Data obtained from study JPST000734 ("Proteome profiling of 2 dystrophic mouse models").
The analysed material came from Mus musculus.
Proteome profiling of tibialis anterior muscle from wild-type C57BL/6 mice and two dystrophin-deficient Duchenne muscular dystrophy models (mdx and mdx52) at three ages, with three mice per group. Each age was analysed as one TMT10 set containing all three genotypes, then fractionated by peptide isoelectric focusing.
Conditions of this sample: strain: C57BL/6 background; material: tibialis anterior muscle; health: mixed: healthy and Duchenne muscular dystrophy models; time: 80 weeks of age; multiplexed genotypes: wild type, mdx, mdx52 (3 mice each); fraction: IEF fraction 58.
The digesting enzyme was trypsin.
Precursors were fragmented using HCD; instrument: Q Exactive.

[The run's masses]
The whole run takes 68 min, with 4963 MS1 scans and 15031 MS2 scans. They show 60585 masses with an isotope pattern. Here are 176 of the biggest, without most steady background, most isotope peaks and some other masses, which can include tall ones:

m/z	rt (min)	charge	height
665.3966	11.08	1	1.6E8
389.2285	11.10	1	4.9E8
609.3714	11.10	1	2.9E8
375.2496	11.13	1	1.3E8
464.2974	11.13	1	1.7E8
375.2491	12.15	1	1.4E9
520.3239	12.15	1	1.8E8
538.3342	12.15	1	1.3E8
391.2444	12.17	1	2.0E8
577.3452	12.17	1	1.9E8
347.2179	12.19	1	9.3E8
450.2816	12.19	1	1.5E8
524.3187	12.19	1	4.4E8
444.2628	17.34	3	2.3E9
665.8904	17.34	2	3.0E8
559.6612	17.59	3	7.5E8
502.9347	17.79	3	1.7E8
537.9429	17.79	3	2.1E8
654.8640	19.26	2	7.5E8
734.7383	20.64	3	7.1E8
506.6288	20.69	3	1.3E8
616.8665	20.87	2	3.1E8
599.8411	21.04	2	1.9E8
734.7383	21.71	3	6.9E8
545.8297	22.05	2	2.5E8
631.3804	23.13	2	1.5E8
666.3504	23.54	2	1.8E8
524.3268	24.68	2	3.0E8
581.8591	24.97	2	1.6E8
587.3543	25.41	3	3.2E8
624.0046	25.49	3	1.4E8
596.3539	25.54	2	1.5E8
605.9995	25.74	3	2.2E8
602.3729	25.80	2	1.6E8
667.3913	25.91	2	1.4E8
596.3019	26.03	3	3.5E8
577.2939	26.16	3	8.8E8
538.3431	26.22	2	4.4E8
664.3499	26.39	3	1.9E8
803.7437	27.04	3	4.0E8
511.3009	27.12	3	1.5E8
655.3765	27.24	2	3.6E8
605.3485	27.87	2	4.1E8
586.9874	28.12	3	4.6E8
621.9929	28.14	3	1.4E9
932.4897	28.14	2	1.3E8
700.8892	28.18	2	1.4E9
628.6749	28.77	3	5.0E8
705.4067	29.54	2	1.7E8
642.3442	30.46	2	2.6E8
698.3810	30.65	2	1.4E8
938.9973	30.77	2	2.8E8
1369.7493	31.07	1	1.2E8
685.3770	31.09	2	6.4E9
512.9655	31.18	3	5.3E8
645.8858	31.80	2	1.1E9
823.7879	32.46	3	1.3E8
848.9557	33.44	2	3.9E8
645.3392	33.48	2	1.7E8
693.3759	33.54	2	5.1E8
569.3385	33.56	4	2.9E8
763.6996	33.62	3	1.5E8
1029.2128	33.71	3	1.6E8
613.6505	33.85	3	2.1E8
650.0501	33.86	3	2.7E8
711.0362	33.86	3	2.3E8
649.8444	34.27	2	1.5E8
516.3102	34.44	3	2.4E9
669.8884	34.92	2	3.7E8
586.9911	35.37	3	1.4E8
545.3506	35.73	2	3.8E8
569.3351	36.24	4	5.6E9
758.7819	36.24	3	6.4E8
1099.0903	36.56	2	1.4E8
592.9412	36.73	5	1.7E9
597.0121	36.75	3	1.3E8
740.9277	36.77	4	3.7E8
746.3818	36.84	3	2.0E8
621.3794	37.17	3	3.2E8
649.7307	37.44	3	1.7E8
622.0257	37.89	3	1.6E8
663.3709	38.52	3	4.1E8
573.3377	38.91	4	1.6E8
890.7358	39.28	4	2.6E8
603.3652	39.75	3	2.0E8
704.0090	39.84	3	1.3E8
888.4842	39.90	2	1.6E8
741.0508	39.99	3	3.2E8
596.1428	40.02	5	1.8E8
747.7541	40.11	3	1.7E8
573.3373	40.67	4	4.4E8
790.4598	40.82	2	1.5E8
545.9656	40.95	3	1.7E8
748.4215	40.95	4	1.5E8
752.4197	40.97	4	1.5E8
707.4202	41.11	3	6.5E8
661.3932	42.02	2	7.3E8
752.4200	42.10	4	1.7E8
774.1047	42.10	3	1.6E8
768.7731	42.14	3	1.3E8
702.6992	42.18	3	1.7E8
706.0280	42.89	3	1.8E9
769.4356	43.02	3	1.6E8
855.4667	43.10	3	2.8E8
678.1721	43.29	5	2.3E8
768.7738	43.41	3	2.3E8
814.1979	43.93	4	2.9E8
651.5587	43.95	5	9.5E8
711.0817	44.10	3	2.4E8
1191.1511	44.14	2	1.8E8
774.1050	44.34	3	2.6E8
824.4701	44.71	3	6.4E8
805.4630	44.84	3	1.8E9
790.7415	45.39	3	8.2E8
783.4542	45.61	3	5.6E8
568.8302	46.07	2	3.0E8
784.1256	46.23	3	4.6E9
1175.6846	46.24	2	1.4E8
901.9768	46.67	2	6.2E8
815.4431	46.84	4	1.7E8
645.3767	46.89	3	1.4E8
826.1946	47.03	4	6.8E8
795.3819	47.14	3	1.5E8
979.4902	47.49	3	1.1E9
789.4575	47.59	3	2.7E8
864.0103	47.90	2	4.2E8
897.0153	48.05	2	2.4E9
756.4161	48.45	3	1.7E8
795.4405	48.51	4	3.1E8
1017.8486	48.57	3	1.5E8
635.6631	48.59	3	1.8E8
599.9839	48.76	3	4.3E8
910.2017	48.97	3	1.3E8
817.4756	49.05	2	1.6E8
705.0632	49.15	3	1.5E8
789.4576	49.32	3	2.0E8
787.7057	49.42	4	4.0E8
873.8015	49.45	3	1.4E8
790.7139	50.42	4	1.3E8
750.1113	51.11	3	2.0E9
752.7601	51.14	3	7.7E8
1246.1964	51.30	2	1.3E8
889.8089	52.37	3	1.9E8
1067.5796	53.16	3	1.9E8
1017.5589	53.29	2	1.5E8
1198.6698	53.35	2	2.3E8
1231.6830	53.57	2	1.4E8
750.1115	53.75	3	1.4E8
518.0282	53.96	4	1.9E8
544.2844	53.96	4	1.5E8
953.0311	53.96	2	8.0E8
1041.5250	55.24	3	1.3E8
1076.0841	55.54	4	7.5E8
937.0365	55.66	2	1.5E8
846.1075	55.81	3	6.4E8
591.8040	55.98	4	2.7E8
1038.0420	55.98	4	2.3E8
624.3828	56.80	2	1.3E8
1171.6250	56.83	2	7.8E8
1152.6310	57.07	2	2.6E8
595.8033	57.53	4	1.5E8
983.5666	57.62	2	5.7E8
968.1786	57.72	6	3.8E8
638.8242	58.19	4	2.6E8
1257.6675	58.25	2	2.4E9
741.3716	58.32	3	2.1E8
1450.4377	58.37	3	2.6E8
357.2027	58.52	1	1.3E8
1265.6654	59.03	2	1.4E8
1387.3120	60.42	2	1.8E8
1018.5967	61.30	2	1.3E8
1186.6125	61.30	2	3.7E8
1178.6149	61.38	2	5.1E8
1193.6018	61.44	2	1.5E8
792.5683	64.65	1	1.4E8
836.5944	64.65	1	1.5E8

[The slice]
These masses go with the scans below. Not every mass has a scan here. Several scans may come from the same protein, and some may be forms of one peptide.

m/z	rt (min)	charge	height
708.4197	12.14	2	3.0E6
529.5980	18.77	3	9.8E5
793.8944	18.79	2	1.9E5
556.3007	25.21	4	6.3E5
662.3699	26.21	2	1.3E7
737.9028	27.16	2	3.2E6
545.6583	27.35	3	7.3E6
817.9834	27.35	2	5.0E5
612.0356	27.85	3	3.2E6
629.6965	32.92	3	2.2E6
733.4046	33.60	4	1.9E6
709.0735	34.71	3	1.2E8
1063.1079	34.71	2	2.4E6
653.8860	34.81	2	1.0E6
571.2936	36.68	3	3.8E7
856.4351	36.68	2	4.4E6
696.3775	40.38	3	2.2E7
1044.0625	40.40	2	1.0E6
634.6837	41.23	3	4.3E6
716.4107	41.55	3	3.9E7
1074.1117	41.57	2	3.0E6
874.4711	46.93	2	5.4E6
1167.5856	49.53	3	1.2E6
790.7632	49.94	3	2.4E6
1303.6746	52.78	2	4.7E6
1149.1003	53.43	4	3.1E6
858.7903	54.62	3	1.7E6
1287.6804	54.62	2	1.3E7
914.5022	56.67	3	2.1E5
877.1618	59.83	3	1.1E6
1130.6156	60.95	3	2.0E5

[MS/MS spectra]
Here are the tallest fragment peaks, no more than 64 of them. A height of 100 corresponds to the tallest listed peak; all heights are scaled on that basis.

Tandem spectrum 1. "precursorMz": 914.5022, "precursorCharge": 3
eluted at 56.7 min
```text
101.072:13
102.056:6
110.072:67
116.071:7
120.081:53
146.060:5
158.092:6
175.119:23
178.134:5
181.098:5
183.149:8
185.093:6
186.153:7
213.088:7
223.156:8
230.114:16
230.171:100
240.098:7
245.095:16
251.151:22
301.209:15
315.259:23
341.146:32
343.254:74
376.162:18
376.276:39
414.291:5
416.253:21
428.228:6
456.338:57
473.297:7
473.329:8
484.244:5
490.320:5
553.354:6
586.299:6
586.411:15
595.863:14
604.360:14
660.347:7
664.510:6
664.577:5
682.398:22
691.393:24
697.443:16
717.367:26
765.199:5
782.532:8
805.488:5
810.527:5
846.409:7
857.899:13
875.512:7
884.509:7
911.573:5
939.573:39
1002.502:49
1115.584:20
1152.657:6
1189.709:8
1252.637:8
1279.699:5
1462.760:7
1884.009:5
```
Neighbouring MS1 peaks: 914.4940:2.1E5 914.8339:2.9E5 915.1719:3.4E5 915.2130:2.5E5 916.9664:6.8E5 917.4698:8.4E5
Marked peaks:
y1 +R: 175.119
y5: 660.347
y6 +G: 717.367
y7 +E: 846.409
y9 +GV: 1002.502
y10 +L: 1115.584
y11 +H: 1252.637
y13 +PL: 1462.760
b1 +[TMT6plex]-L: 343.254
b2 +L: 456.338
b5 +PSG: 697.443
b6 +L: 810.527
b7 +E: 939.573
b10 +PDQ: 1279.699
y1-NH3: 158.092
y2-NH3: 376.162
y4-NH3: 586.299
a1: 315.259
a6: 782.532
a7: 911.573
int. PS: 185.093
int. PD: 213.088
int. LH-CO: 223.156
int. LH: 251.151
int. PDQ: 341.146
imm(Q): 101.072
imm(E): 102.056
imm(H): 110.072
cleaved tag: 230.171
Candidate sequences:
#1 [TMT6plex]-LLPSGLEPDQPLHLGVEGGPLW[Dioxidation]R (fairly confident, 90%)

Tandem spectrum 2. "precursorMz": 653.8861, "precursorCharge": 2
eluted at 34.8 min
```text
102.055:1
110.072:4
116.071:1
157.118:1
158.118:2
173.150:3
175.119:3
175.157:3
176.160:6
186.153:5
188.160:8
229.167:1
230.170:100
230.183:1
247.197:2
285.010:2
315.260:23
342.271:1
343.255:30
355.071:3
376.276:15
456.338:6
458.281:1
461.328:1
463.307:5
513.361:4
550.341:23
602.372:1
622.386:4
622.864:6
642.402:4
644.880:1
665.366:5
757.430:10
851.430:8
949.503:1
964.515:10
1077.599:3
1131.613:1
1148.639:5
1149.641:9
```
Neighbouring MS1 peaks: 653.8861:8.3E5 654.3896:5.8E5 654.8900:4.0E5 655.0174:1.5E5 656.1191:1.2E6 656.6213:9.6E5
Marked peaks:
y1 +K[TMT6plex]: 376.276
y2 +S: 463.307
y3 +S: 550.341
y4 +D: 665.366
y6 +GE: 851.430
y7 +L: 964.515
b1 +[TMT6plex]-I: 343.255
b2 +L: 456.338
b3 +G: 513.361
b4 +E: 642.402
b5 +D: 757.430
a1: 315.260
precursor-H2O++: 644.880
imm(E): 102.055
cleaved tag: 230.170
Candidate sequences:
#1 [TMT6plex]-ILGEDSSK[TMT6plex] (confident, 99%)

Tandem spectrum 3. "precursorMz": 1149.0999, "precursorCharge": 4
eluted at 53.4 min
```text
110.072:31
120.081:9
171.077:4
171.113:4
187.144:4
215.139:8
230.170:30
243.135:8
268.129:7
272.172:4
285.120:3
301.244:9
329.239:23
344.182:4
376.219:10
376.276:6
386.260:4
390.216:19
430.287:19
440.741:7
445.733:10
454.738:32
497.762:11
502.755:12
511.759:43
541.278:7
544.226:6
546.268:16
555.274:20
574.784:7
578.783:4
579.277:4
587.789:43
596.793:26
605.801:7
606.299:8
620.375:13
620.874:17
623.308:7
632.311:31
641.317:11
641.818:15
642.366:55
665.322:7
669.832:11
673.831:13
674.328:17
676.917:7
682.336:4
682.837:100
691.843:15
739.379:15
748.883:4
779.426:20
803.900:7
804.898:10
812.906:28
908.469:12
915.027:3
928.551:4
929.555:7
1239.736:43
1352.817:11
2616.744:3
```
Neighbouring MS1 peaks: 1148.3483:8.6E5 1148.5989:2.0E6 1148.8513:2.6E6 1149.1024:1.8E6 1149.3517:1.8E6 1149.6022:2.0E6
Marked peaks:
y2 +PR: 272.172
y6: 928.551
y9 +PTL: 1239.736
y9++: 620.375
y10 +I: 1352.817
y10++: 676.917
b1 +[TMT6plex]-V: 329.239
b2 +T: 430.287
b4 +PD: 642.366
b5 +H: 779.426
b5++: 390.216
b6 +E: 908.469
b6++: 454.738
b7++ +N: 511.759
b8++ +S: 555.274
b9++ +T: 605.801
b10++ +A: 641.317
b11++ +T: 691.843
b13++ +LE: 812.906
b6-H2O++: 445.733
b7-H2O++: 502.755
b8-H2O++: 546.268
b9-H2O++: 596.793
b10-H2O++: 632.311
b11-H2O++: 682.837
b12-H2O++: 739.379
b13-H2O++: 803.900
a1: 301.244
int. LG: 171.113
int. TL-CO: 187.144
int. TL: 215.139
int. LE: 243.135
int. TLE: 344.182
int. PTSEE: 544.226
imm(H): 110.072
imm(F): 120.081
cleaved tag: 230.170
b9++ isotope: 606.299
y9++ isotope: 620.874
b10++ isotope: 641.818
y6 isotope: 929.555
Candidate sequences:
#1 [TMT6plex]-VTPDHENSTATLEITSPTSEEFFSSTTVIPTLGNQK[TMT6plex]PR as its M+3 isotope (fairly confident, 90%)

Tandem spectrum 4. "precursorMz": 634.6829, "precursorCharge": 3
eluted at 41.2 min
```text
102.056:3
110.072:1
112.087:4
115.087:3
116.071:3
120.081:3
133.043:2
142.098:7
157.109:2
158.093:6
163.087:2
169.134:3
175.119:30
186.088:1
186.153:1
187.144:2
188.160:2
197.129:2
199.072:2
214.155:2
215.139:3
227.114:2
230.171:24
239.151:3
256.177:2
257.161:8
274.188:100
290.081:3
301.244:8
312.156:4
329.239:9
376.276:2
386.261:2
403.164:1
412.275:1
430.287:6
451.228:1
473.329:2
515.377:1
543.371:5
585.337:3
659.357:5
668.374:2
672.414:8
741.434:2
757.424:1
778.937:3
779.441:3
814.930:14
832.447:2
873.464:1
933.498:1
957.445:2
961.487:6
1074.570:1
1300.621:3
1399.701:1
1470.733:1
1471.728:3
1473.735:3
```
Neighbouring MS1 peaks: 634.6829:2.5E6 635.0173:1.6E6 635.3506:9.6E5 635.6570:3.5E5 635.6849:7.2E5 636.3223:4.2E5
Marked peaks:
y1 +R: 175.119
y2 +V: 274.188
y5 +PVD: 585.337
y6 +R: 741.434
b1 +[TMT6plex]-V: 329.239
b2 +T: 430.287
b3 +L: 543.371
b4 +E: 672.414
b5 +C[Carbamidomethyl]: 832.447
b6 +E: 961.487
b7 +L: 1074.570
b9++ +SR: 659.357
b11++ +PV: 757.424
b12++ +D: 814.930
y1-H2O: 157.109
y1-NH3: 158.093
y2-H2O: 256.177
y2-NH3: 257.161
b2-H2O: 412.275
a1: 301.244
a3: 515.377
a6: 933.498
int. PV-CO: 169.134
int. TL-CO: 187.144
int. PV: 197.129
int. TL: 215.139
int. EC[Carbamidomethyl]: 290.081
int. PVD: 312.156
int. LEC[Carbamidomethyl]: 403.164
imm(E): 102.056
imm(R-NH3): 112.087
imm(C(cam)): 133.043
cleaved tag: 230.171
Candidate sequences:
#1 [TMT6plex]-VTLEC[Carbamidomethyl]ELSRPVDVR (confident, 99%)

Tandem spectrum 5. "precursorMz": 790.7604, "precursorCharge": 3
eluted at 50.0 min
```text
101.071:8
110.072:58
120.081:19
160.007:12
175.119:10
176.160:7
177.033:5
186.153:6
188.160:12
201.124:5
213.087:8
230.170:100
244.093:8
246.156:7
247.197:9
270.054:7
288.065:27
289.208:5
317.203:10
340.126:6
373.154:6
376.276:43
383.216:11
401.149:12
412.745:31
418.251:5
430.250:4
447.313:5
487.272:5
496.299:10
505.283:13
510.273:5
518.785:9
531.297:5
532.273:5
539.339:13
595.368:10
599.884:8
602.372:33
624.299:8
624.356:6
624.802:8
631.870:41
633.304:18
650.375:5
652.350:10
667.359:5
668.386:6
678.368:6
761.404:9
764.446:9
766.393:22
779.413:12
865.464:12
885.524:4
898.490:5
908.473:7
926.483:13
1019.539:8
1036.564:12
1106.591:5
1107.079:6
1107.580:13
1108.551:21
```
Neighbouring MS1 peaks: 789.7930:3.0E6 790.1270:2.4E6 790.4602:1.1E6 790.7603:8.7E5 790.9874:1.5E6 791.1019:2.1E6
Marked peaks:
y1 +K[TMT6plex]: 376.276
y2 +Y: 539.339
y3 +E: 668.386
y4++ +R: 412.745
y6 +PD: 1036.564
y6++: 518.785
y8++ +LL: 631.870
b1 +[TMT6plex]-S: 317.203
b2 +T: 418.251
b3 +S: 505.283
b4 +F: 652.350
b5 +N: 766.393
b6 +V: 865.464
b8 +QD: 1108.551
y3-H2O: 650.375
y6-NH3: 1019.539
y6-NH3++: 510.273
b3-H2O: 487.272
a1: 289.208
a4: 624.356
imm(Q): 101.071
imm(F): 120.081
cleaved tag: 230.170
Candidate sequences:
#1 [TMT6plex]-STSFNVQDLLPDREYK[TMT6plex] (confident, 99%)

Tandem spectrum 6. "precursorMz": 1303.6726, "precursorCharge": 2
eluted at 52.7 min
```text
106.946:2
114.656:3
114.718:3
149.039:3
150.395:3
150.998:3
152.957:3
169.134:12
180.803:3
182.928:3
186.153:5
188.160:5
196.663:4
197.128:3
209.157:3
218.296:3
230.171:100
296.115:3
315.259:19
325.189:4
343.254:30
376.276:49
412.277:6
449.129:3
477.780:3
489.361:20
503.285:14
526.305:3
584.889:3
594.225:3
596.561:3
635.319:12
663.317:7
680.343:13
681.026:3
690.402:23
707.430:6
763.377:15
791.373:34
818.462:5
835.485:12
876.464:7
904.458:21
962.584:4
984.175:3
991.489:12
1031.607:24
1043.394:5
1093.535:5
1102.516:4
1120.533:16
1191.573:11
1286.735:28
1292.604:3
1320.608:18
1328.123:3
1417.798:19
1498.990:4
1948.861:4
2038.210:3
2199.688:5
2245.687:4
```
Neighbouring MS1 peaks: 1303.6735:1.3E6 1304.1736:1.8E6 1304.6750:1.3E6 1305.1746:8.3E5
Marked peaks:
y1 +K[TMT6plex]: 376.276
y2 +L: 489.361
y3 +W[Dioxidation]: 707.430
y4 +Q: 835.485
y6 +PV: 1031.607
y9 +PGT: 1286.735
b1 +[TMT6plex]-L: 343.254
b2 +C[Carbamidomethyl]: 503.285
b3 +C[Carbamidomethyl]: 663.317
b4 +Q: 791.373
b5 +L: 904.458
b6 +S: 991.489
b7 +E: 1120.533
b8 +A: 1191.573
b9 +E: 1320.608
y3-NH3: 690.402
y4-NH3: 818.462
b7-H2O: 1102.516
a1: 315.259
a3: 635.319
a4: 763.377
a5: 876.464
int. PV-CO: 169.134
int. PV: 197.128
int. PVQ: 325.189
int. C[Carbamidomethyl]C[Carbamidomethyl]Q: 449.129
cleaved tag: 230.171
Candidate sequences:
#1 [TMT6plex]-LC[Carbamidomethyl]C[Carbamidomethyl]QLSEAEPGTPVQW[Dioxidation]LK[TMT6plex] (fairly confident, 90%)

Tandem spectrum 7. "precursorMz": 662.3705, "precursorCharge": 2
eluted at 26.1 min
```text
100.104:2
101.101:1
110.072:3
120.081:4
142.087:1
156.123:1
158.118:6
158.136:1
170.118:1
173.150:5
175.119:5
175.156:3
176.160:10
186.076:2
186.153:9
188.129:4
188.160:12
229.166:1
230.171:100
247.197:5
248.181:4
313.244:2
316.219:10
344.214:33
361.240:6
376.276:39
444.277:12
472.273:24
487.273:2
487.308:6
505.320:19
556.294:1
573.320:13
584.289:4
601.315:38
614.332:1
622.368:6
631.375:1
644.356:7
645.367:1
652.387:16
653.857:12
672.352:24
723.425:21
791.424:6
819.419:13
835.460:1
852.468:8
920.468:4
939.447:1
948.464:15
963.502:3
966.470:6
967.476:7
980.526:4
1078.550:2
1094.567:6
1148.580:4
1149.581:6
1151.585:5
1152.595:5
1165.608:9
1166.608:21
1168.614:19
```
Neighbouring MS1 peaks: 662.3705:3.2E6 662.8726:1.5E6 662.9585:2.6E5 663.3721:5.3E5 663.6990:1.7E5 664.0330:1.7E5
Marked peaks:
y1 +K[TMT6plex]: 376.276
y2 +E: 505.320
y3 +F: 652.387
y4 +A: 723.425
y5 +E: 852.468
y6 +Q: 980.526
b1 +[TMT6plex]-N: 344.214
b2 +Q: 472.273
b3 +E: 601.315
b4 +A: 672.352
b5 +F: 819.419
b6 +E: 948.464
y2-H2O: 487.308
y6-NH3: 963.502
b3-NH3: 584.289
a1: 316.219
a2: 444.277
a3: 573.320
a4: 644.356
a5: 791.424
a6: 920.468
precursor-NH3++: 653.857
imm(F): 120.081
cleaved tag: 230.171
Candidate sequences:
#1 [TMT6plex]-NQEAFEK[TMT6plex] (confident, 99%)

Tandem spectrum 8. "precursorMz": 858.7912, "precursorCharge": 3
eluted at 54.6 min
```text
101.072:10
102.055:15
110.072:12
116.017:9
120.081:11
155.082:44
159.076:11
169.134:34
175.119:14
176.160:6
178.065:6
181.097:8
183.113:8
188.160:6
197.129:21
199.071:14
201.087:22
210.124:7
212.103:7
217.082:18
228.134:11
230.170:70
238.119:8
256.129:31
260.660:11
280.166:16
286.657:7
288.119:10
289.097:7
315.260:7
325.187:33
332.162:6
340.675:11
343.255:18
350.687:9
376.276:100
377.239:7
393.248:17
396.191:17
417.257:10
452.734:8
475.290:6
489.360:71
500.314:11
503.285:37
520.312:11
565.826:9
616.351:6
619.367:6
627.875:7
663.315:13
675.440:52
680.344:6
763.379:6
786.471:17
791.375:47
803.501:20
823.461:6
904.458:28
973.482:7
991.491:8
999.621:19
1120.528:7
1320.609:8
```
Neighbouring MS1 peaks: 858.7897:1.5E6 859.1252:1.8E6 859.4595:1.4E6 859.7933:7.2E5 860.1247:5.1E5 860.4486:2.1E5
Compared with scan 6, this peptide measures about 31.98 Da lighter. Shared peaks include that scan's b3, b4, b5, b6, b7, b9, y1 and y2. Shifted by that mass: scan 6's y3 to 675.440, y4 to 803.501, y6 to 999.621.
Marked peaks:
y1 +K[TMT6plex]: 376.276
y2 +L: 489.360
y3 +W: 675.440
y4 +Q: 803.501
y6 +PV: 999.621
y6++: 500.314
y9++ +PGT: 627.875
b1 +[TMT6plex]-L: 343.255
b2 +C[Carbamidomethyl]: 503.285
b3 +C[Carbamidomethyl]: 663.315
b4 +Q: 791.375
b5 +L: 904.458
b6 +S: 991.491
b7 +E: 1120.528
b9 +AE: 1320.609
y4-NH3: 786.471
y9-NH3++: 619.367
b6-H2O: 973.482
a1: 315.260
a2: 475.290
a4: 763.379
int. PG: 155.082
int. GT: 159.076
int. PV-CO: 169.134
int. PV: 197.129
int. SE-H2O: 199.071
int. EA: 201.087
int. SE: 217.082
int. VQ: 228.134
int. PGT-H2O: 238.119
int. PGT: 256.129
int. SEA: 288.119
int. C[Carbamidomethyl]Q: 289.097
int. PVQ: 325.187
imm(Q): 101.072
imm(E): 102.055
cleaved tag: 230.170
Candidate sequences:
#1 [TMT6plex]-LC[Carbamidomethyl]C[Carbamidomethyl]QLSEAEPGTPVQWLK[TMT6plex] (confident, 99%)

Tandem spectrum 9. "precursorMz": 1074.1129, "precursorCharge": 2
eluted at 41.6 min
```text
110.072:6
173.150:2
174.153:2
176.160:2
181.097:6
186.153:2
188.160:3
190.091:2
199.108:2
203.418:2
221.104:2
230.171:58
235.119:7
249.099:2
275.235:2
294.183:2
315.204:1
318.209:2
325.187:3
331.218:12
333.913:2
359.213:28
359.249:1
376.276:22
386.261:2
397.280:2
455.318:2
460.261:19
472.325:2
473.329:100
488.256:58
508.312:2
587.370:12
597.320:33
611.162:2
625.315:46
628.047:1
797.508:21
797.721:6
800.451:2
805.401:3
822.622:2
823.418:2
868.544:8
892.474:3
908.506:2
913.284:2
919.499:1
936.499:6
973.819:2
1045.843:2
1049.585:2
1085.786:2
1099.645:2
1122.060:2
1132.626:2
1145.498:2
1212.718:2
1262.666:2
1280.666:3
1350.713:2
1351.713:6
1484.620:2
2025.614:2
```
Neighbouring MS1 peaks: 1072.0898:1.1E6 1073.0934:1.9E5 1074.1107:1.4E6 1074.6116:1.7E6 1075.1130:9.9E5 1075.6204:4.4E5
Marked peaks:
y1 +K[TMT6plex]: 376.276
y2 +P: 473.329
y3 +N: 587.370
y5 +PL: 797.508
y6 +A: 868.544
b1 +[TMT6plex]-E: 359.213
b2 +E: 488.256
b3 +H: 625.315
b5 +PT: 823.418
b6 +L: 936.499
b7 +L: 1049.585
b10 +TEA: 1350.713
y1-NH3: 359.249
y2-H2O: 455.318
b5-H2O: 805.401
b8-H2O: 1132.626
a1: 331.218
a2: 460.261
a3: 597.320
a6: 908.506
int. PT-H2O: 181.097
int. PT: 199.108
int. HP: 235.119
int. PLN: 325.187
imm(H): 110.072
cleaved tag: 230.171
Candidate sequences:
#1 [TMT6plex]-EEHPTLLTEAPLNPK[TMT6plex] (confident, 99%)

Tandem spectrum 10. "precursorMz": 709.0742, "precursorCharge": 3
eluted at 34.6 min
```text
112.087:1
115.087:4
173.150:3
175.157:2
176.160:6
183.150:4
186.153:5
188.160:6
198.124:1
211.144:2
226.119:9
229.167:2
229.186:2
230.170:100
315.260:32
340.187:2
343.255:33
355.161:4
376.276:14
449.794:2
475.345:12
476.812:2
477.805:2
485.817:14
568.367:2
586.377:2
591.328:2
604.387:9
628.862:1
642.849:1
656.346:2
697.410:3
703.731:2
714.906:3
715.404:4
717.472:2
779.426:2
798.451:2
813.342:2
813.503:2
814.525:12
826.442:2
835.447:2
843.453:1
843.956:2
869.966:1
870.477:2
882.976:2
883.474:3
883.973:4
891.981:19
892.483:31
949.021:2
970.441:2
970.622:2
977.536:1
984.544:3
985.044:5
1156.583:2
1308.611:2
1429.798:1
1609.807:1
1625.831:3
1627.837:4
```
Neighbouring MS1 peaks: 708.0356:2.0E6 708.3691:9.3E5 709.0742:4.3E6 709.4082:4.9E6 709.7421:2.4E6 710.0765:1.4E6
Marked peaks:
y1 +K[TMT6plex]: 376.276
y2 +V: 475.345
y3 +E: 604.387
y4 +I: 717.472
y5 +P: 814.525
y6 +R: 970.622
y6++: 485.817
y9++ +GND: 628.862
y11++ +TA: 714.906
y12++ +E: 779.426
y13++ +Q: 843.453
y14++ +P: 891.981
b1 +[TMT6plex]-L: 343.255
b3 +PQ: 568.367
b4 +E: 697.410
b5 +T: 798.451
b10++: 656.346
y3-H2O: 586.377
y6-H2O++: 476.812
y14-H2O++: 882.976
y14-NH3++: 883.474
a1: 315.260
int. PI-CO: 183.150
int. PQ-CO: 198.124
int. PI: 211.144
int. PQ: 226.119
int. PIE: 340.187
int. PQE: 355.161
imm(R-NH3): 112.087
cleaved tag: 230.170
y11++ isotope: 715.404
y13++ isotope: 843.956
y14-NH3++ isotope: 883.973
y14++ isotope: 892.483
Candidate sequences:
#1 [TMT6plex]-LPQETAGNDRPIEVK[TMT6plex] (confident, 99%)

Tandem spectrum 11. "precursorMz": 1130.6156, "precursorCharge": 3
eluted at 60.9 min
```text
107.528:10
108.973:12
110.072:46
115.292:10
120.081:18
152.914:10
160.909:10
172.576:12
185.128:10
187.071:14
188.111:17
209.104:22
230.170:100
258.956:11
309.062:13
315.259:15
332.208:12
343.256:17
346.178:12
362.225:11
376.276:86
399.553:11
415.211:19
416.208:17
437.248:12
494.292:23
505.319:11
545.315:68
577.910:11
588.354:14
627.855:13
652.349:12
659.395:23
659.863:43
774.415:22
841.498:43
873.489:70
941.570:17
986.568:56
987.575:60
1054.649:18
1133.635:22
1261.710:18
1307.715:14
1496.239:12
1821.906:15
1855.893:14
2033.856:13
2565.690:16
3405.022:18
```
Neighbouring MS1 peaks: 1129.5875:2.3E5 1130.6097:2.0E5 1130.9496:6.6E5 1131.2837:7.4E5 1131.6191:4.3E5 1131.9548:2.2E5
Marked peaks:
y1 +K[TMT6plex]: 376.276
y2 +E: 505.319
y3 +M[Oxidation]: 652.349
y9++: 659.863
b1 +[TMT6plex]-L: 343.256
b3 +SD: 545.315
b5 +QT: 774.415
b6 +V: 873.489
b7 +L: 986.568
b8 +F: 1133.635
b9 +Q: 1261.710
y3-CH4SO: 588.354
y4-CH4SO: 659.395
y9-CH4SO++: 627.855
a1: 315.259
int. AL: 185.128
int. GE: 187.071
int. AH: 209.104
int. VVM[Oxidation]: 346.178
imm(H): 110.072
imm(F): 120.081
cleaved tag: 230.170
b7 isotope: 987.575
Candidate sequences:
#1 [TMT6plex]-LSDQTVLFQGAGEAALGIAHLVVM[Oxidation]AM[Oxidation]EK[TMT6plex] (fairly confident, 90%)

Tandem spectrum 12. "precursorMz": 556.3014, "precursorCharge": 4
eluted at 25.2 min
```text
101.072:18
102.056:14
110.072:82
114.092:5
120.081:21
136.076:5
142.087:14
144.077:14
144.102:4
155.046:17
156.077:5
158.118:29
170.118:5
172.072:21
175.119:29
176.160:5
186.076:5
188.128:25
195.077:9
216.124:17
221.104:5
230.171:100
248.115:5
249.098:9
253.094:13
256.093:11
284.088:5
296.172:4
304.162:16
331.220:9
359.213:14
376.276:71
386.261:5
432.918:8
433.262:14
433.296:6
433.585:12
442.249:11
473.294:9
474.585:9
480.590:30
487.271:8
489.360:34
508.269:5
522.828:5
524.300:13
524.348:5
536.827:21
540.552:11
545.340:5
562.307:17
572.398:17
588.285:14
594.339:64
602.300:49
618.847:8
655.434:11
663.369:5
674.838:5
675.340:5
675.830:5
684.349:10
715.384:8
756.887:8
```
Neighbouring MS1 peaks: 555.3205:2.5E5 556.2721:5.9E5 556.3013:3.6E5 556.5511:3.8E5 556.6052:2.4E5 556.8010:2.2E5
Marked peaks:
y1 +K[TMT6plex]: 376.276
y2 +L: 489.360
b1 +[TMT6plex]-E: 359.213
b2 +Q: 487.271
b3 +D: 602.300
b4 +I: 715.384
b5++ +K[TMT6plex]: 536.827
b6++ +D: 594.339
b7+++ +H: 442.249
b8+++ +D: 480.590
y3-CH4SO: 572.398
a1: 331.220
imm(Q): 101.072
imm(E): 102.056
imm(H): 110.072
cleaved tag: 230.171
Candidate sequences:
#1 [TMT6plex]-EQDIK[TMT6plex]DHDM[Oxidation]M[Oxidation]LK[TMT6plex] (confident, 99%)

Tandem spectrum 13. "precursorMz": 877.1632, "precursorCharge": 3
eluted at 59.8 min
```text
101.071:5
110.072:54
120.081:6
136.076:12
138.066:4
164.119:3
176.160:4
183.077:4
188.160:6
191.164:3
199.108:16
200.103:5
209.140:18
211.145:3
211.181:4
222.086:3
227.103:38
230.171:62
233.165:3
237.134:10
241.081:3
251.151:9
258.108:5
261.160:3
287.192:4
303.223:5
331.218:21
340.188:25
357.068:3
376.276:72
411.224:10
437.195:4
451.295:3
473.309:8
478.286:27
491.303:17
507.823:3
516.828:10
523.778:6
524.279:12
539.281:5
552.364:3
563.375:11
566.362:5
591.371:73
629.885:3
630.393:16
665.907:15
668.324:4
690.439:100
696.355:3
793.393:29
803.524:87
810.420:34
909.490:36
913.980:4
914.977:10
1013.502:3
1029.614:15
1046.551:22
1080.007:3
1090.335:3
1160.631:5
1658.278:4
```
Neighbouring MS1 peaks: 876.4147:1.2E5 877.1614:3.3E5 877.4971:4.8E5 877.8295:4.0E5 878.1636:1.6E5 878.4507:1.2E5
Marked peaks:
y1 +K[TMT6plex]: 376.276
y2 +D: 491.303
y4 +W[Dioxidation]T: 810.420
y5 +V: 909.490
y6 +H: 1046.551
y6++: 523.778
y13++: 913.980
b1 +[TMT6plex]-T: 331.218
b2 +F: 478.286
b3 +L: 591.371
b4 +V: 690.439
b5 +I: 803.524
b7 +PE: 1029.614
y4-NH3: 793.393
a1: 303.223
a3: 563.375
int. PE-CO: 199.108
int. AQ: 200.103
int. HV-CO: 209.140
int. IP: 211.145
int. PE: 227.103
int. FL-CO: 233.165
int. HV: 237.134
int. LH: 251.151
int. QE: 258.108
int. FL: 261.160
int. IPE: 340.188
int. PELA: 411.224
int. FLVI: 473.309
int. PELAQ: 539.281
int. PELAQE: 668.324
imm(Q): 101.071
imm(H): 110.072
imm(F): 120.081
cleaved tag: 230.171
Candidate sequences:
#1 [TMT6plex]-TFLVIPELAQELHVW[Dioxidation]TDK[TMT6plex] (fairly confident, 85%)

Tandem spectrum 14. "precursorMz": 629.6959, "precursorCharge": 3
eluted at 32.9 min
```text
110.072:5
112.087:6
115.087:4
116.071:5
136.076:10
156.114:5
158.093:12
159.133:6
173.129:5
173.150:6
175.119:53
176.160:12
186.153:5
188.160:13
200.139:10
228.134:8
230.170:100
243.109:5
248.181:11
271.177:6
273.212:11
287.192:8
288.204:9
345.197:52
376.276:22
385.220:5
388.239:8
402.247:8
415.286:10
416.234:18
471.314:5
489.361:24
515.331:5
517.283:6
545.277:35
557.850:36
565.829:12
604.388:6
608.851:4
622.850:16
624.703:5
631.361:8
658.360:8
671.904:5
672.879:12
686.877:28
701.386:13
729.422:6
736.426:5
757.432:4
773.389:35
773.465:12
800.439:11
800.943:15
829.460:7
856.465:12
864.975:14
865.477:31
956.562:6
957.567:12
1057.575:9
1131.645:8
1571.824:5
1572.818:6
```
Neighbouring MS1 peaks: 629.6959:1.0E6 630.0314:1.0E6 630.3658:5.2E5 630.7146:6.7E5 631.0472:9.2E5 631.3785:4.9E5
Marked peaks:
y1 +R: 175.119
y2 +I: 288.204
y3 +N: 402.247
y4 +I: 515.331
y6 +NQ: 757.432
y7++ +K[TMT6plex]: 557.850
y9++ +ID: 671.904
y10++ +E: 736.426
y11++ +E: 800.943
b1 +[TMT6plex]-G: 287.192
b2 +E: 416.234
b3 +E: 545.277
b4 +I: 658.360
b5 +D: 773.389
b6++ +K[TMT6plex]: 565.829
b7++ +N: 622.850
b8++ +Q: 686.877
b10++ +IN: 800.439
y1-NH3: 158.093
y2-NH3: 271.177
y3-NH3: 385.220
a2: 388.239
a3: 517.283
int. IN-CO: 200.139
int. IN: 228.134
int. NQ: 243.109
imm(R-NH3): 112.087
cleaved tag: 230.170
Candidate sequences:
#1 [TMT6plex]-GEEIDK[TMT6plex]NQINIR (confident, 99%)

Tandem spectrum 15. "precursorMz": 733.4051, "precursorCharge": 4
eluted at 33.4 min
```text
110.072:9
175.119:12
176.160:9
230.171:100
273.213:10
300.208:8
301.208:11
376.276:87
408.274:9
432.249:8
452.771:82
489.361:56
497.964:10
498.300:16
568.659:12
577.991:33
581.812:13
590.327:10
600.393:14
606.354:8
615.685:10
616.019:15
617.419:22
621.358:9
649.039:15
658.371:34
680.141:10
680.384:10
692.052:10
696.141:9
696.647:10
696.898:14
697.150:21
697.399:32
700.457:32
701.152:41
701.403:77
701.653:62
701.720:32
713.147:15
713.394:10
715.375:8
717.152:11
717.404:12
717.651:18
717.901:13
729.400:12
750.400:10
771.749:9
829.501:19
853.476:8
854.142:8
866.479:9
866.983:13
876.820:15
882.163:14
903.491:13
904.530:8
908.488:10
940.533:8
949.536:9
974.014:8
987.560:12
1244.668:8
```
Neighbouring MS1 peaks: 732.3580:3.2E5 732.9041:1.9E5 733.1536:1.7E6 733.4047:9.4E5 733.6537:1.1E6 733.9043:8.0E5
Marked peaks:
y1 +K[TMT6plex]: 376.276
y2 +L: 489.361
y3 +Q: 617.419
b1 +[TMT6plex]-A: 301.208
b2 +M: 432.249
b4 +K[TMT6plex]D: 904.530
b4++: 452.771
b6++ +EE: 581.812
y3-NH3: 600.393
a1: 273.213
precursor-CH4SO++++: 717.404
cleaved tag: 230.171
precursor-CH4SO++++ isotope: 717.651
precursor-CH4SO++++ 2nd isotope: 717.901
Candidate sequences:
#1 [TMT6plex]-AMK[TMT6plex]DEEK[TMT6plex]M[Oxidation]EILEM[Dioxidation]QLK[TMT6plex] (fairly confident, 85%)

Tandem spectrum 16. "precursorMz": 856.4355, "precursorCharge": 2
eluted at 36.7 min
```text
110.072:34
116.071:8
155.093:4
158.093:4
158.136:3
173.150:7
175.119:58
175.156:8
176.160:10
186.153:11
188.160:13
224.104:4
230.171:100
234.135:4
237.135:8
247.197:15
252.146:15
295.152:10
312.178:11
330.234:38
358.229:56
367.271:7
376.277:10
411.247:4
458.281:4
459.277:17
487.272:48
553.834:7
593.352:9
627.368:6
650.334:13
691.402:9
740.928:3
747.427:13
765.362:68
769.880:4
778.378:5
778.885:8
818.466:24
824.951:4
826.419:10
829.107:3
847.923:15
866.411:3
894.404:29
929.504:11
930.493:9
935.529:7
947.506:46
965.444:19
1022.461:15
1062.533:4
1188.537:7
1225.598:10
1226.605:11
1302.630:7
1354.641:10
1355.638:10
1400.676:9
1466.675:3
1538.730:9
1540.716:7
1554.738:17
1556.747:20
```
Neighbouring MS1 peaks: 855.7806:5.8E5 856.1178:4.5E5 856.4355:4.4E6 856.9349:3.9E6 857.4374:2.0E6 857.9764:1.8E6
Marked peaks:
y1 +R: 175.119
y2 +H: 312.178
y3 +V: 411.247
y5 +S[Dehydrated]I: 593.352
y7 +GP: 747.427
y8 +A: 818.466
y9 +E: 947.506
y10 +D: 1062.533
y11 +Y: 1225.598
y12 +E: 1354.641
b1 +[TMT6plex]-Q: 358.229
b2 +E: 487.272
b3 +Y: 650.334
b4 +D: 765.362
b5 +E: 894.404
b6 +A: 965.444
b7 +G: 1022.461
b9 +PS[Dehydrated]: 1188.537
y1-NH3: 158.093
y2-NH3: 295.152
y9-H2O: 929.504
a1: 330.234
a2: 459.277
a5: 866.411
precursor-NH3++: 847.923
int. GPS[Dehydrated]: 224.104
int. VH: 237.135
imm(H): 110.072
cleaved tag: 230.171
y11 isotope: 1226.605
y12 isotope: 1355.638
Candidate sequences:
#1 [TMT6plex]-QEYDEAGPS[Dehydrated]IVHR (fairly confident, 90%)

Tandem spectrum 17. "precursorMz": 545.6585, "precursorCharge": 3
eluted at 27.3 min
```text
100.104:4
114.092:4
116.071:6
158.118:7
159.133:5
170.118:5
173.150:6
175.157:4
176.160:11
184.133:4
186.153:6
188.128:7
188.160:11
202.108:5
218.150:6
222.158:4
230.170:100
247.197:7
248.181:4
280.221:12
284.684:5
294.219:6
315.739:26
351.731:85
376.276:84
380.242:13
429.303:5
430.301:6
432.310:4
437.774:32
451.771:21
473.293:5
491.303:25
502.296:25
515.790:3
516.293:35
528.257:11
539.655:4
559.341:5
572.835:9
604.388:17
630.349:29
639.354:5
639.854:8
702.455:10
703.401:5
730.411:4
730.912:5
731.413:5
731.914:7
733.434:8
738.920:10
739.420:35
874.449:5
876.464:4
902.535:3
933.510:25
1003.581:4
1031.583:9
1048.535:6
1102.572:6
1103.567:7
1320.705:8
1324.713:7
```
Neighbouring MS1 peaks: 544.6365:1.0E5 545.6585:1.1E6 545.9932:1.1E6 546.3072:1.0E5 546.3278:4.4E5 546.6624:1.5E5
Marked peaks:
y1 +K[TMT6plex]: 376.276
y2 +D: 491.303
y3 +I: 604.388
y4 +E: 733.434
y6 +GE[Methyl]: 933.510
y7 +D: 1048.535
b1++ +[TMT6plex]-K[TMT6plex]: 294.219
b2 +D: 702.455
b2++: 351.731
b3++ +G: 380.242
b4 +E[Methyl]: 902.535
b4++: 451.771
b5 +E: 1031.583
b5++: 516.293
b6++ +I: 572.835
b7++ +D: 630.349
y2-H2O: 473.293
a5: 1003.581
precursor-H2O+++: 539.655
cleaved tag: 230.170
Candidate sequences:
#1 [TMT6plex]-K[TMT6plex]DGE[Methyl]EIDK[TMT6plex] (fairly confident, 90%)

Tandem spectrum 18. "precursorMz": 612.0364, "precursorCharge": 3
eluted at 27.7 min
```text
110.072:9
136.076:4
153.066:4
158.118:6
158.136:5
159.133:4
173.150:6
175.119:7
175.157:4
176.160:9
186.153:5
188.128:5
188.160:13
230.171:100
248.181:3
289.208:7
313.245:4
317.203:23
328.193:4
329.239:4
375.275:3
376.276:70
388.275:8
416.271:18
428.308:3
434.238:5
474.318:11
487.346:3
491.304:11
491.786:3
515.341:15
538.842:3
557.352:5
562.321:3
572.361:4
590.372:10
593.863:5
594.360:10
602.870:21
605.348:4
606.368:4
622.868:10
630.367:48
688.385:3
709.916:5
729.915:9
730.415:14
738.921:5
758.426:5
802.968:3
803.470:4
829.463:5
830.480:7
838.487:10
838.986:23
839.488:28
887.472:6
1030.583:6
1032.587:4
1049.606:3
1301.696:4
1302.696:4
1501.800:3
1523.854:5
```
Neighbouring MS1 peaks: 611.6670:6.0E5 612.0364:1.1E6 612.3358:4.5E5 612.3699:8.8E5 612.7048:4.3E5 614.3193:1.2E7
Marked peaks:
y1 +K[TMT6plex]: 376.276
y2 +D: 491.304
y3 +V: 590.372
y4++ +K[TMT6plex]: 474.318
y5++ +E: 538.842
y6++ +Q: 602.870
y8++ +VD: 709.916
b1 +[TMT6plex]-S: 317.203
b2 +V: 416.271
b3 +V: 515.341
b4 +D: 630.367
b5 +Q: 758.426
b6 +E: 887.472
b7++ +K[TMT6plex]: 622.868
b9++ +VD: 729.915
y3-H2O: 572.361
y6-H2O++: 593.863
y6-NH3++: 594.360
a1: 289.208
a2: 388.275
a3: 487.346
cleaved tag: 230.171
b9++ isotope: 730.415
Candidate sequences:
#1 [TMT6plex]-SVVDQEK[TMT6plex]VDK[TMT6plex] (confident, 99%)

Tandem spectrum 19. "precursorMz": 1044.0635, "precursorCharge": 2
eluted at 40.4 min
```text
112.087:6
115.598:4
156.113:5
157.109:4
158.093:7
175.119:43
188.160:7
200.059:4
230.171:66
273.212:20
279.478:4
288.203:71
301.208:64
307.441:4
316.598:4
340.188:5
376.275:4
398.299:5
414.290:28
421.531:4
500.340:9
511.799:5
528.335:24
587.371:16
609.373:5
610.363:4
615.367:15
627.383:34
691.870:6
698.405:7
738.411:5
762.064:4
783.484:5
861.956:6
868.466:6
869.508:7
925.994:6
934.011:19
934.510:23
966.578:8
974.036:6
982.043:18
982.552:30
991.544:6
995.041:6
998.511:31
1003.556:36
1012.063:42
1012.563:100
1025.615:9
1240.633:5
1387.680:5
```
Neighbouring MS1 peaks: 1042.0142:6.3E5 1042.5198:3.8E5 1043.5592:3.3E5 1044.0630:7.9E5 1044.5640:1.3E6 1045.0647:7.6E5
Marked peaks:
y1 +R: 175.119
y2 +L: 288.203
y5 +PLE: 627.383
y6 +R: 783.484
y8 +LE: 1025.615
b1 +[TMT6plex]-A: 301.208
b2 +L: 414.290
b3 +N: 528.335
b4 +S: 615.367
y1-H2O: 157.109
y1-NH3: 158.093
y5-H2O: 609.373
y5-NH3: 610.363
b5-CH4SO: 698.405
b8-CH4SO: 998.511
b10-CH4SO: 1240.633
a1: 273.212
a3: 500.340
a4: 587.371
precursor-CH4SO++: 1012.063
int. PLE: 340.188
imm(R-NH3): 112.087
cleaved tag: 230.171
precursor-CH4SO++ isotope: 1012.563
Candidate sequences:
#1 [TMT6plex]-ALNSM[Oxidation]GQDLERPLELR (confident, 99%)

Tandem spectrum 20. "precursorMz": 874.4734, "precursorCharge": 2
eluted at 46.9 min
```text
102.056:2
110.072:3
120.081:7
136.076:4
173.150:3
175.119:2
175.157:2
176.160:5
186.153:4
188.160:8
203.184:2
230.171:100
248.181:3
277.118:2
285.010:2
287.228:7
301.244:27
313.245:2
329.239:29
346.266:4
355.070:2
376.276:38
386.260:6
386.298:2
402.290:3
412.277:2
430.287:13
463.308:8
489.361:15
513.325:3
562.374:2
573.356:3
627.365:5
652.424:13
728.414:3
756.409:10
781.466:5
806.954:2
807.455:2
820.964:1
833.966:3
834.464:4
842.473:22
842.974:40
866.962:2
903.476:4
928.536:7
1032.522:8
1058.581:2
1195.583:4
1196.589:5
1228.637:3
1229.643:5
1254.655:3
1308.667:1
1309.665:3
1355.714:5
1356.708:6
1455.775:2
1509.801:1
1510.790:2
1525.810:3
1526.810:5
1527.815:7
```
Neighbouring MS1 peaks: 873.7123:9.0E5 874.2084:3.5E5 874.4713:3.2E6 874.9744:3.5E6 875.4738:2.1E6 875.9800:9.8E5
Marked peaks:
y1 +K[TMT6plex]: 376.276
y2 +L: 489.361
y3 +Y: 652.424
y4 +E: 781.466
y5 +F: 928.536
b1 +[TMT6plex]-V: 329.239
b2 +T: 430.287
y8-CH4SO: 1254.655
y9-CH4SO: 1355.714
b2-H2O: 412.277
b3-CH4SO: 513.325
b4-CH4SO: 627.365
b5-CH4SO: 756.409
b6-CH4SO: 903.476
b7-CH4SO: 1032.522
b8-CH4SO: 1195.583
b9-CH4SO: 1308.667
a1: 301.244
a2: 402.290
precursor-CH4SO++: 842.473
imm(E): 102.056
imm(F): 120.081
imm(Y): 136.076
cleaved tag: 230.171
precursor-CH4SO++ isotope: 842.974
b8-CH4SO isotope: 1196.589
y9-CH4SO isotope: 1356.708
Candidate sequences:
#1 [TMT6plex]-VTM[Oxidation]NEFEYLK[TMT6plex] (confident, 99%)

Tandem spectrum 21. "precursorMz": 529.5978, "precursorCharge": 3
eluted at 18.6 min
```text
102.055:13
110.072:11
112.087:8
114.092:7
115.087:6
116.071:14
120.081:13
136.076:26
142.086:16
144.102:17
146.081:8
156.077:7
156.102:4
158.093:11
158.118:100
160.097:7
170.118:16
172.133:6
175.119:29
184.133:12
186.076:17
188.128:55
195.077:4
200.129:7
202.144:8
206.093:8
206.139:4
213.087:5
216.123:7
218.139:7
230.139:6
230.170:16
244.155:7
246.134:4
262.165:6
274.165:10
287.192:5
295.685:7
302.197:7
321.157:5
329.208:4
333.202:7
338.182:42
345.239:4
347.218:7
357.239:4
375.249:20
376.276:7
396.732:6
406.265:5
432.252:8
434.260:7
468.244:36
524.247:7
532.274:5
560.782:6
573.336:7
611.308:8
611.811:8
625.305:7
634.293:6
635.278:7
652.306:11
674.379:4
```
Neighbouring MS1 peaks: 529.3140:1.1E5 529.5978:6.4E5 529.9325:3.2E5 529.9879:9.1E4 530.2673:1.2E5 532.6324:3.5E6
Marked peaks:
y1 +R: 175.119
y2 +Y: 338.182
y4 +GE: 524.247
y5 +Q: 652.306
b1 +[TMT6plex]-G: 287.192
b2 +F: 434.260
b3++ +R: 295.685
b6++ +TED: 468.244
b7++ +Q: 532.274
b8++ +G: 560.782
b9++ +E: 625.305
y1-NH3: 158.093
y2-NH3: 321.157
y5-H2O: 634.293
y5-NH3: 635.278
b3-NH3: 573.336
b4-NH3: 674.379
a2: 406.265
imm(E): 102.055
imm(R-NH3): 112.087
imm(F): 120.081
imm(Y): 136.076
cleaved tag: 230.170
Candidate sequences:
#1 [TMT6plex]-GFRTEDQGEYR (confident, 99%)

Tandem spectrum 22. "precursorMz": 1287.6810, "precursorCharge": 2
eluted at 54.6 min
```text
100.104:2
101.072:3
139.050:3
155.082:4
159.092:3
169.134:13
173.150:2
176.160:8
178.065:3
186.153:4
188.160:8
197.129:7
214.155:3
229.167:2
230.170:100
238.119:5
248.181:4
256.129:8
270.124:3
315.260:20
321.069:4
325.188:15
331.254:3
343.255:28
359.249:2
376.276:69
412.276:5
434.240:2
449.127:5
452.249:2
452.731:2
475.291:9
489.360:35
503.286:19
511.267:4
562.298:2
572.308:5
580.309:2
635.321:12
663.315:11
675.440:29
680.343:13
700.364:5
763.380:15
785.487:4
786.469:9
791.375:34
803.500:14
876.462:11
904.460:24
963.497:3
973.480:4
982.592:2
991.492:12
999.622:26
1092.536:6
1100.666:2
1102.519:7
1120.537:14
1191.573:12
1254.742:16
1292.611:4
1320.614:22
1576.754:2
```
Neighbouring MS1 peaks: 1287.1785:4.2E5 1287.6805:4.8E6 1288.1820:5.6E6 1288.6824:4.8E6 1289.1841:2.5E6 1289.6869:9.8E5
The same neutral mass as scan 8, at another charge and at about the same time. Shared peaks include that scan's b6, b7, b9, y1, y2, y3, y4 and y6.
Marked peaks:
y1 +K[TMT6plex]: 376.276
y2 +L: 489.360
y3 +W: 675.440
y4 +Q: 803.500
y6 +PV: 999.622
y7 +T: 1100.666
y9 +PG: 1254.742
b1 +[TMT6plex]-L: 343.255
b2 +C[Carbamidomethyl]: 503.286
b3 +C[Carbamidomethyl]: 663.315
b4 +Q: 791.375
b5 +L: 904.460
b6 +S: 991.492
b7 +E: 1120.537
b8 +A: 1191.573
b9 +E: 1320.614
y1-NH3: 359.249
y4-H2O: 785.487
y4-NH3: 786.469
y6-NH3: 982.592
b6-H2O: 973.480
b7-H2O: 1102.519
a1: 315.260
a2: 475.291
a3: 635.321
a4: 763.380
a5: 876.462
a6: 963.497
a7: 1092.536
a9: 1292.611
int. PG: 155.082
int. PV-CO: 169.134
int. PV: 197.129
int. PGT-H2O: 238.119
int. PGT: 256.129
int. C[Carbamidomethyl]C[Carbamidomethyl]: 321.069
int. PVQ: 325.188
int. C[Carbamidomethyl]C[Carbamidomethyl]Q: 449.127
int. PGTPV: 452.249
int. PVQW: 511.267
int. PGTPVQ: 580.309
imm(Q): 101.072
imm(W): 159.092
cleaved tag: 230.170
Candidate sequences:
#1 [TMT6plex]-LC[Carbamidomethyl]C[Carbamidomethyl]QLSEAEPGTPVQWLK[TMT6plex] (confident, 99%)

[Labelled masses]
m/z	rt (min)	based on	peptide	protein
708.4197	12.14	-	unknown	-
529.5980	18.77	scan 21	[TMT6plex]-GFRTEDQGEYR	Obscn
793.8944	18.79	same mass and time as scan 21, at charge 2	[TMT6plex]-GFRTEDQGEYR	Obscn
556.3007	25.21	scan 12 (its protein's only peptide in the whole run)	[TMT6plex]-EQDIK[TMT6plex]DHDM[Oxidation]M[Oxidation]LK[TMT6plex]	Gbp6 (rests on one peptide)
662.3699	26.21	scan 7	[TMT6plex]-NQEAFEK[TMT6plex]	Obscn
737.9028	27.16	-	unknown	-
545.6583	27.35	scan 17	[TMT6plex]-K[TMT6plex]DGE[Methyl]EIDK[TMT6plex]	Mybpc1
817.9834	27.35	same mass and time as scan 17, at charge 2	[TMT6plex]-K[TMT6plex]DGE[Methyl]EIDK[TMT6plex]	Mybpc1
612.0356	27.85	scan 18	[TMT6plex]-SVVDQEK[TMT6plex]VDK[TMT6plex]	Eno3
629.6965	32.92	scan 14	[TMT6plex]-GEEIDK[TMT6plex]NQINIR	Mybpc1
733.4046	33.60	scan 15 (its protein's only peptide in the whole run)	[TMT6plex]-AMK[TMT6plex]DEEK[TMT6plex]M[Oxidation]EILEM[Dioxidation]QLK[TMT6plex]	Tpm4 (rests on one peptide)
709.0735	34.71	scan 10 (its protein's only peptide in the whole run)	[TMT6plex]-LPQETAGNDRPIEVK[TMT6plex]	Ppp1r3a (rests on one peptide)
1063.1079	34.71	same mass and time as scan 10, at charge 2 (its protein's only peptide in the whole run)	[TMT6plex]-LPQETAGNDRPIEVK[TMT6plex]	Ppp1r3a (rests on one peptide)
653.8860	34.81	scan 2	[TMT6plex]-ILGEDSSK[TMT6plex]	Serpinb6
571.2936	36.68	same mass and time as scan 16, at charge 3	[TMT6plex]-QEYDEAGPS[Dehydrated]IVHR	Acta1 (or a close relative)
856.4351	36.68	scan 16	[TMT6plex]-QEYDEAGPS[Dehydrated]IVHR	Acta1 (or a close relative)
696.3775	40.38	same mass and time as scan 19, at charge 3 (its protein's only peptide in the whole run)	[TMT6plex]-ALNSM[Oxidation]GQDLERPLELR	DSG1 of Homo sapiens, a contaminant (rests on one peptide)
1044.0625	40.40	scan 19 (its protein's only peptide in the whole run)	[TMT6plex]-ALNSM[Oxidation]GQDLERPLELR	DSG1 of Homo sapiens, a contaminant (rests on one peptide)
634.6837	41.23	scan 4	[TMT6plex]-VTLEC[Carbamidomethyl]ELSRPVDVR	Obscn
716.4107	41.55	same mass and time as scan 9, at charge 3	[TMT6plex]-EEHPTLLTEAPLNPK[TMT6plex]	Acta1 (or a close relative)
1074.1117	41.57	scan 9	[TMT6plex]-EEHPTLLTEAPLNPK[TMT6plex]	Acta1 (or a close relative)
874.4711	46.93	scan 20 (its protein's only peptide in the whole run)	[TMT6plex]-VTM[Oxidation]NEFEYLK[TMT6plex]	Akt1 (rests on one peptide)
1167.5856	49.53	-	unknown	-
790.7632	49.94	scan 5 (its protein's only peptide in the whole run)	[TMT6plex]-STSFNVQDLLPDREYK[TMT6plex]	Mylk (rests on one peptide)
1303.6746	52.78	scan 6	[TMT6plex]-LC[Carbamidomethyl]C[Carbamidomethyl]QLSEAEPGTPVQW[Dioxidation]LK[TMT6plex]	Obscn
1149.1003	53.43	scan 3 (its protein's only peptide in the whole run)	[TMT6plex]-VTPDHENSTATLEITSPTSEEFFSSTTVIPTLGNQK[TMT6plex]PR as its M+3 isotope	Filip1 (rests on one peptide)
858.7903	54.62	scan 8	[TMT6plex]-LC[Carbamidomethyl]C[Carbamidomethyl]QLSEAEPGTPVQWLK[TMT6plex]	Obscn
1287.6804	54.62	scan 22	[TMT6plex]-LC[Carbamidomethyl]C[Carbamidomethyl]QLSEAEPGTPVQWLK[TMT6plex]	Obscn
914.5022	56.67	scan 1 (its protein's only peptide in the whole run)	[TMT6plex]-LLPSGLEPDQPLHLGVEGGPLW[Dioxidation]R	Cep68 (rests on one peptide)
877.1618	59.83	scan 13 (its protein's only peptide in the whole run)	[TMT6plex]-TFLVIPELAQELHVW[Dioxidation]TDK[TMT6plex]	Nt5c2 (rests on one peptide)
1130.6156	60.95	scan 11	[TMT6plex]-LSDQTVLFQGAGEAALGIAHLVVM[Oxidation]AM[Oxidation]EK[TMT6plex]	Me1

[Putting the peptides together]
- Scans 4, 6, 7, 8, 21 and 22: 4 peptides of Obscurin (Obscn, A2AAJ9). These scans cover residues 2616-2629, 5032-5049, 5632-5642 and 6723-6729 of its 8886 residues.
- Scans 9 and 16: 2 peptides of Actin, alpha skeletal muscle (Acta1, P68134). These scans cover residues 101-115 and 362-374 of its 377 residues. Each could also come from a close relative.
- Scans 14 and 17: 2 peptides of Myosin-binding protein C, slow-type (Mybpc1, Q6P6L5). These scans cover residues 858-871 of its 1124 residues.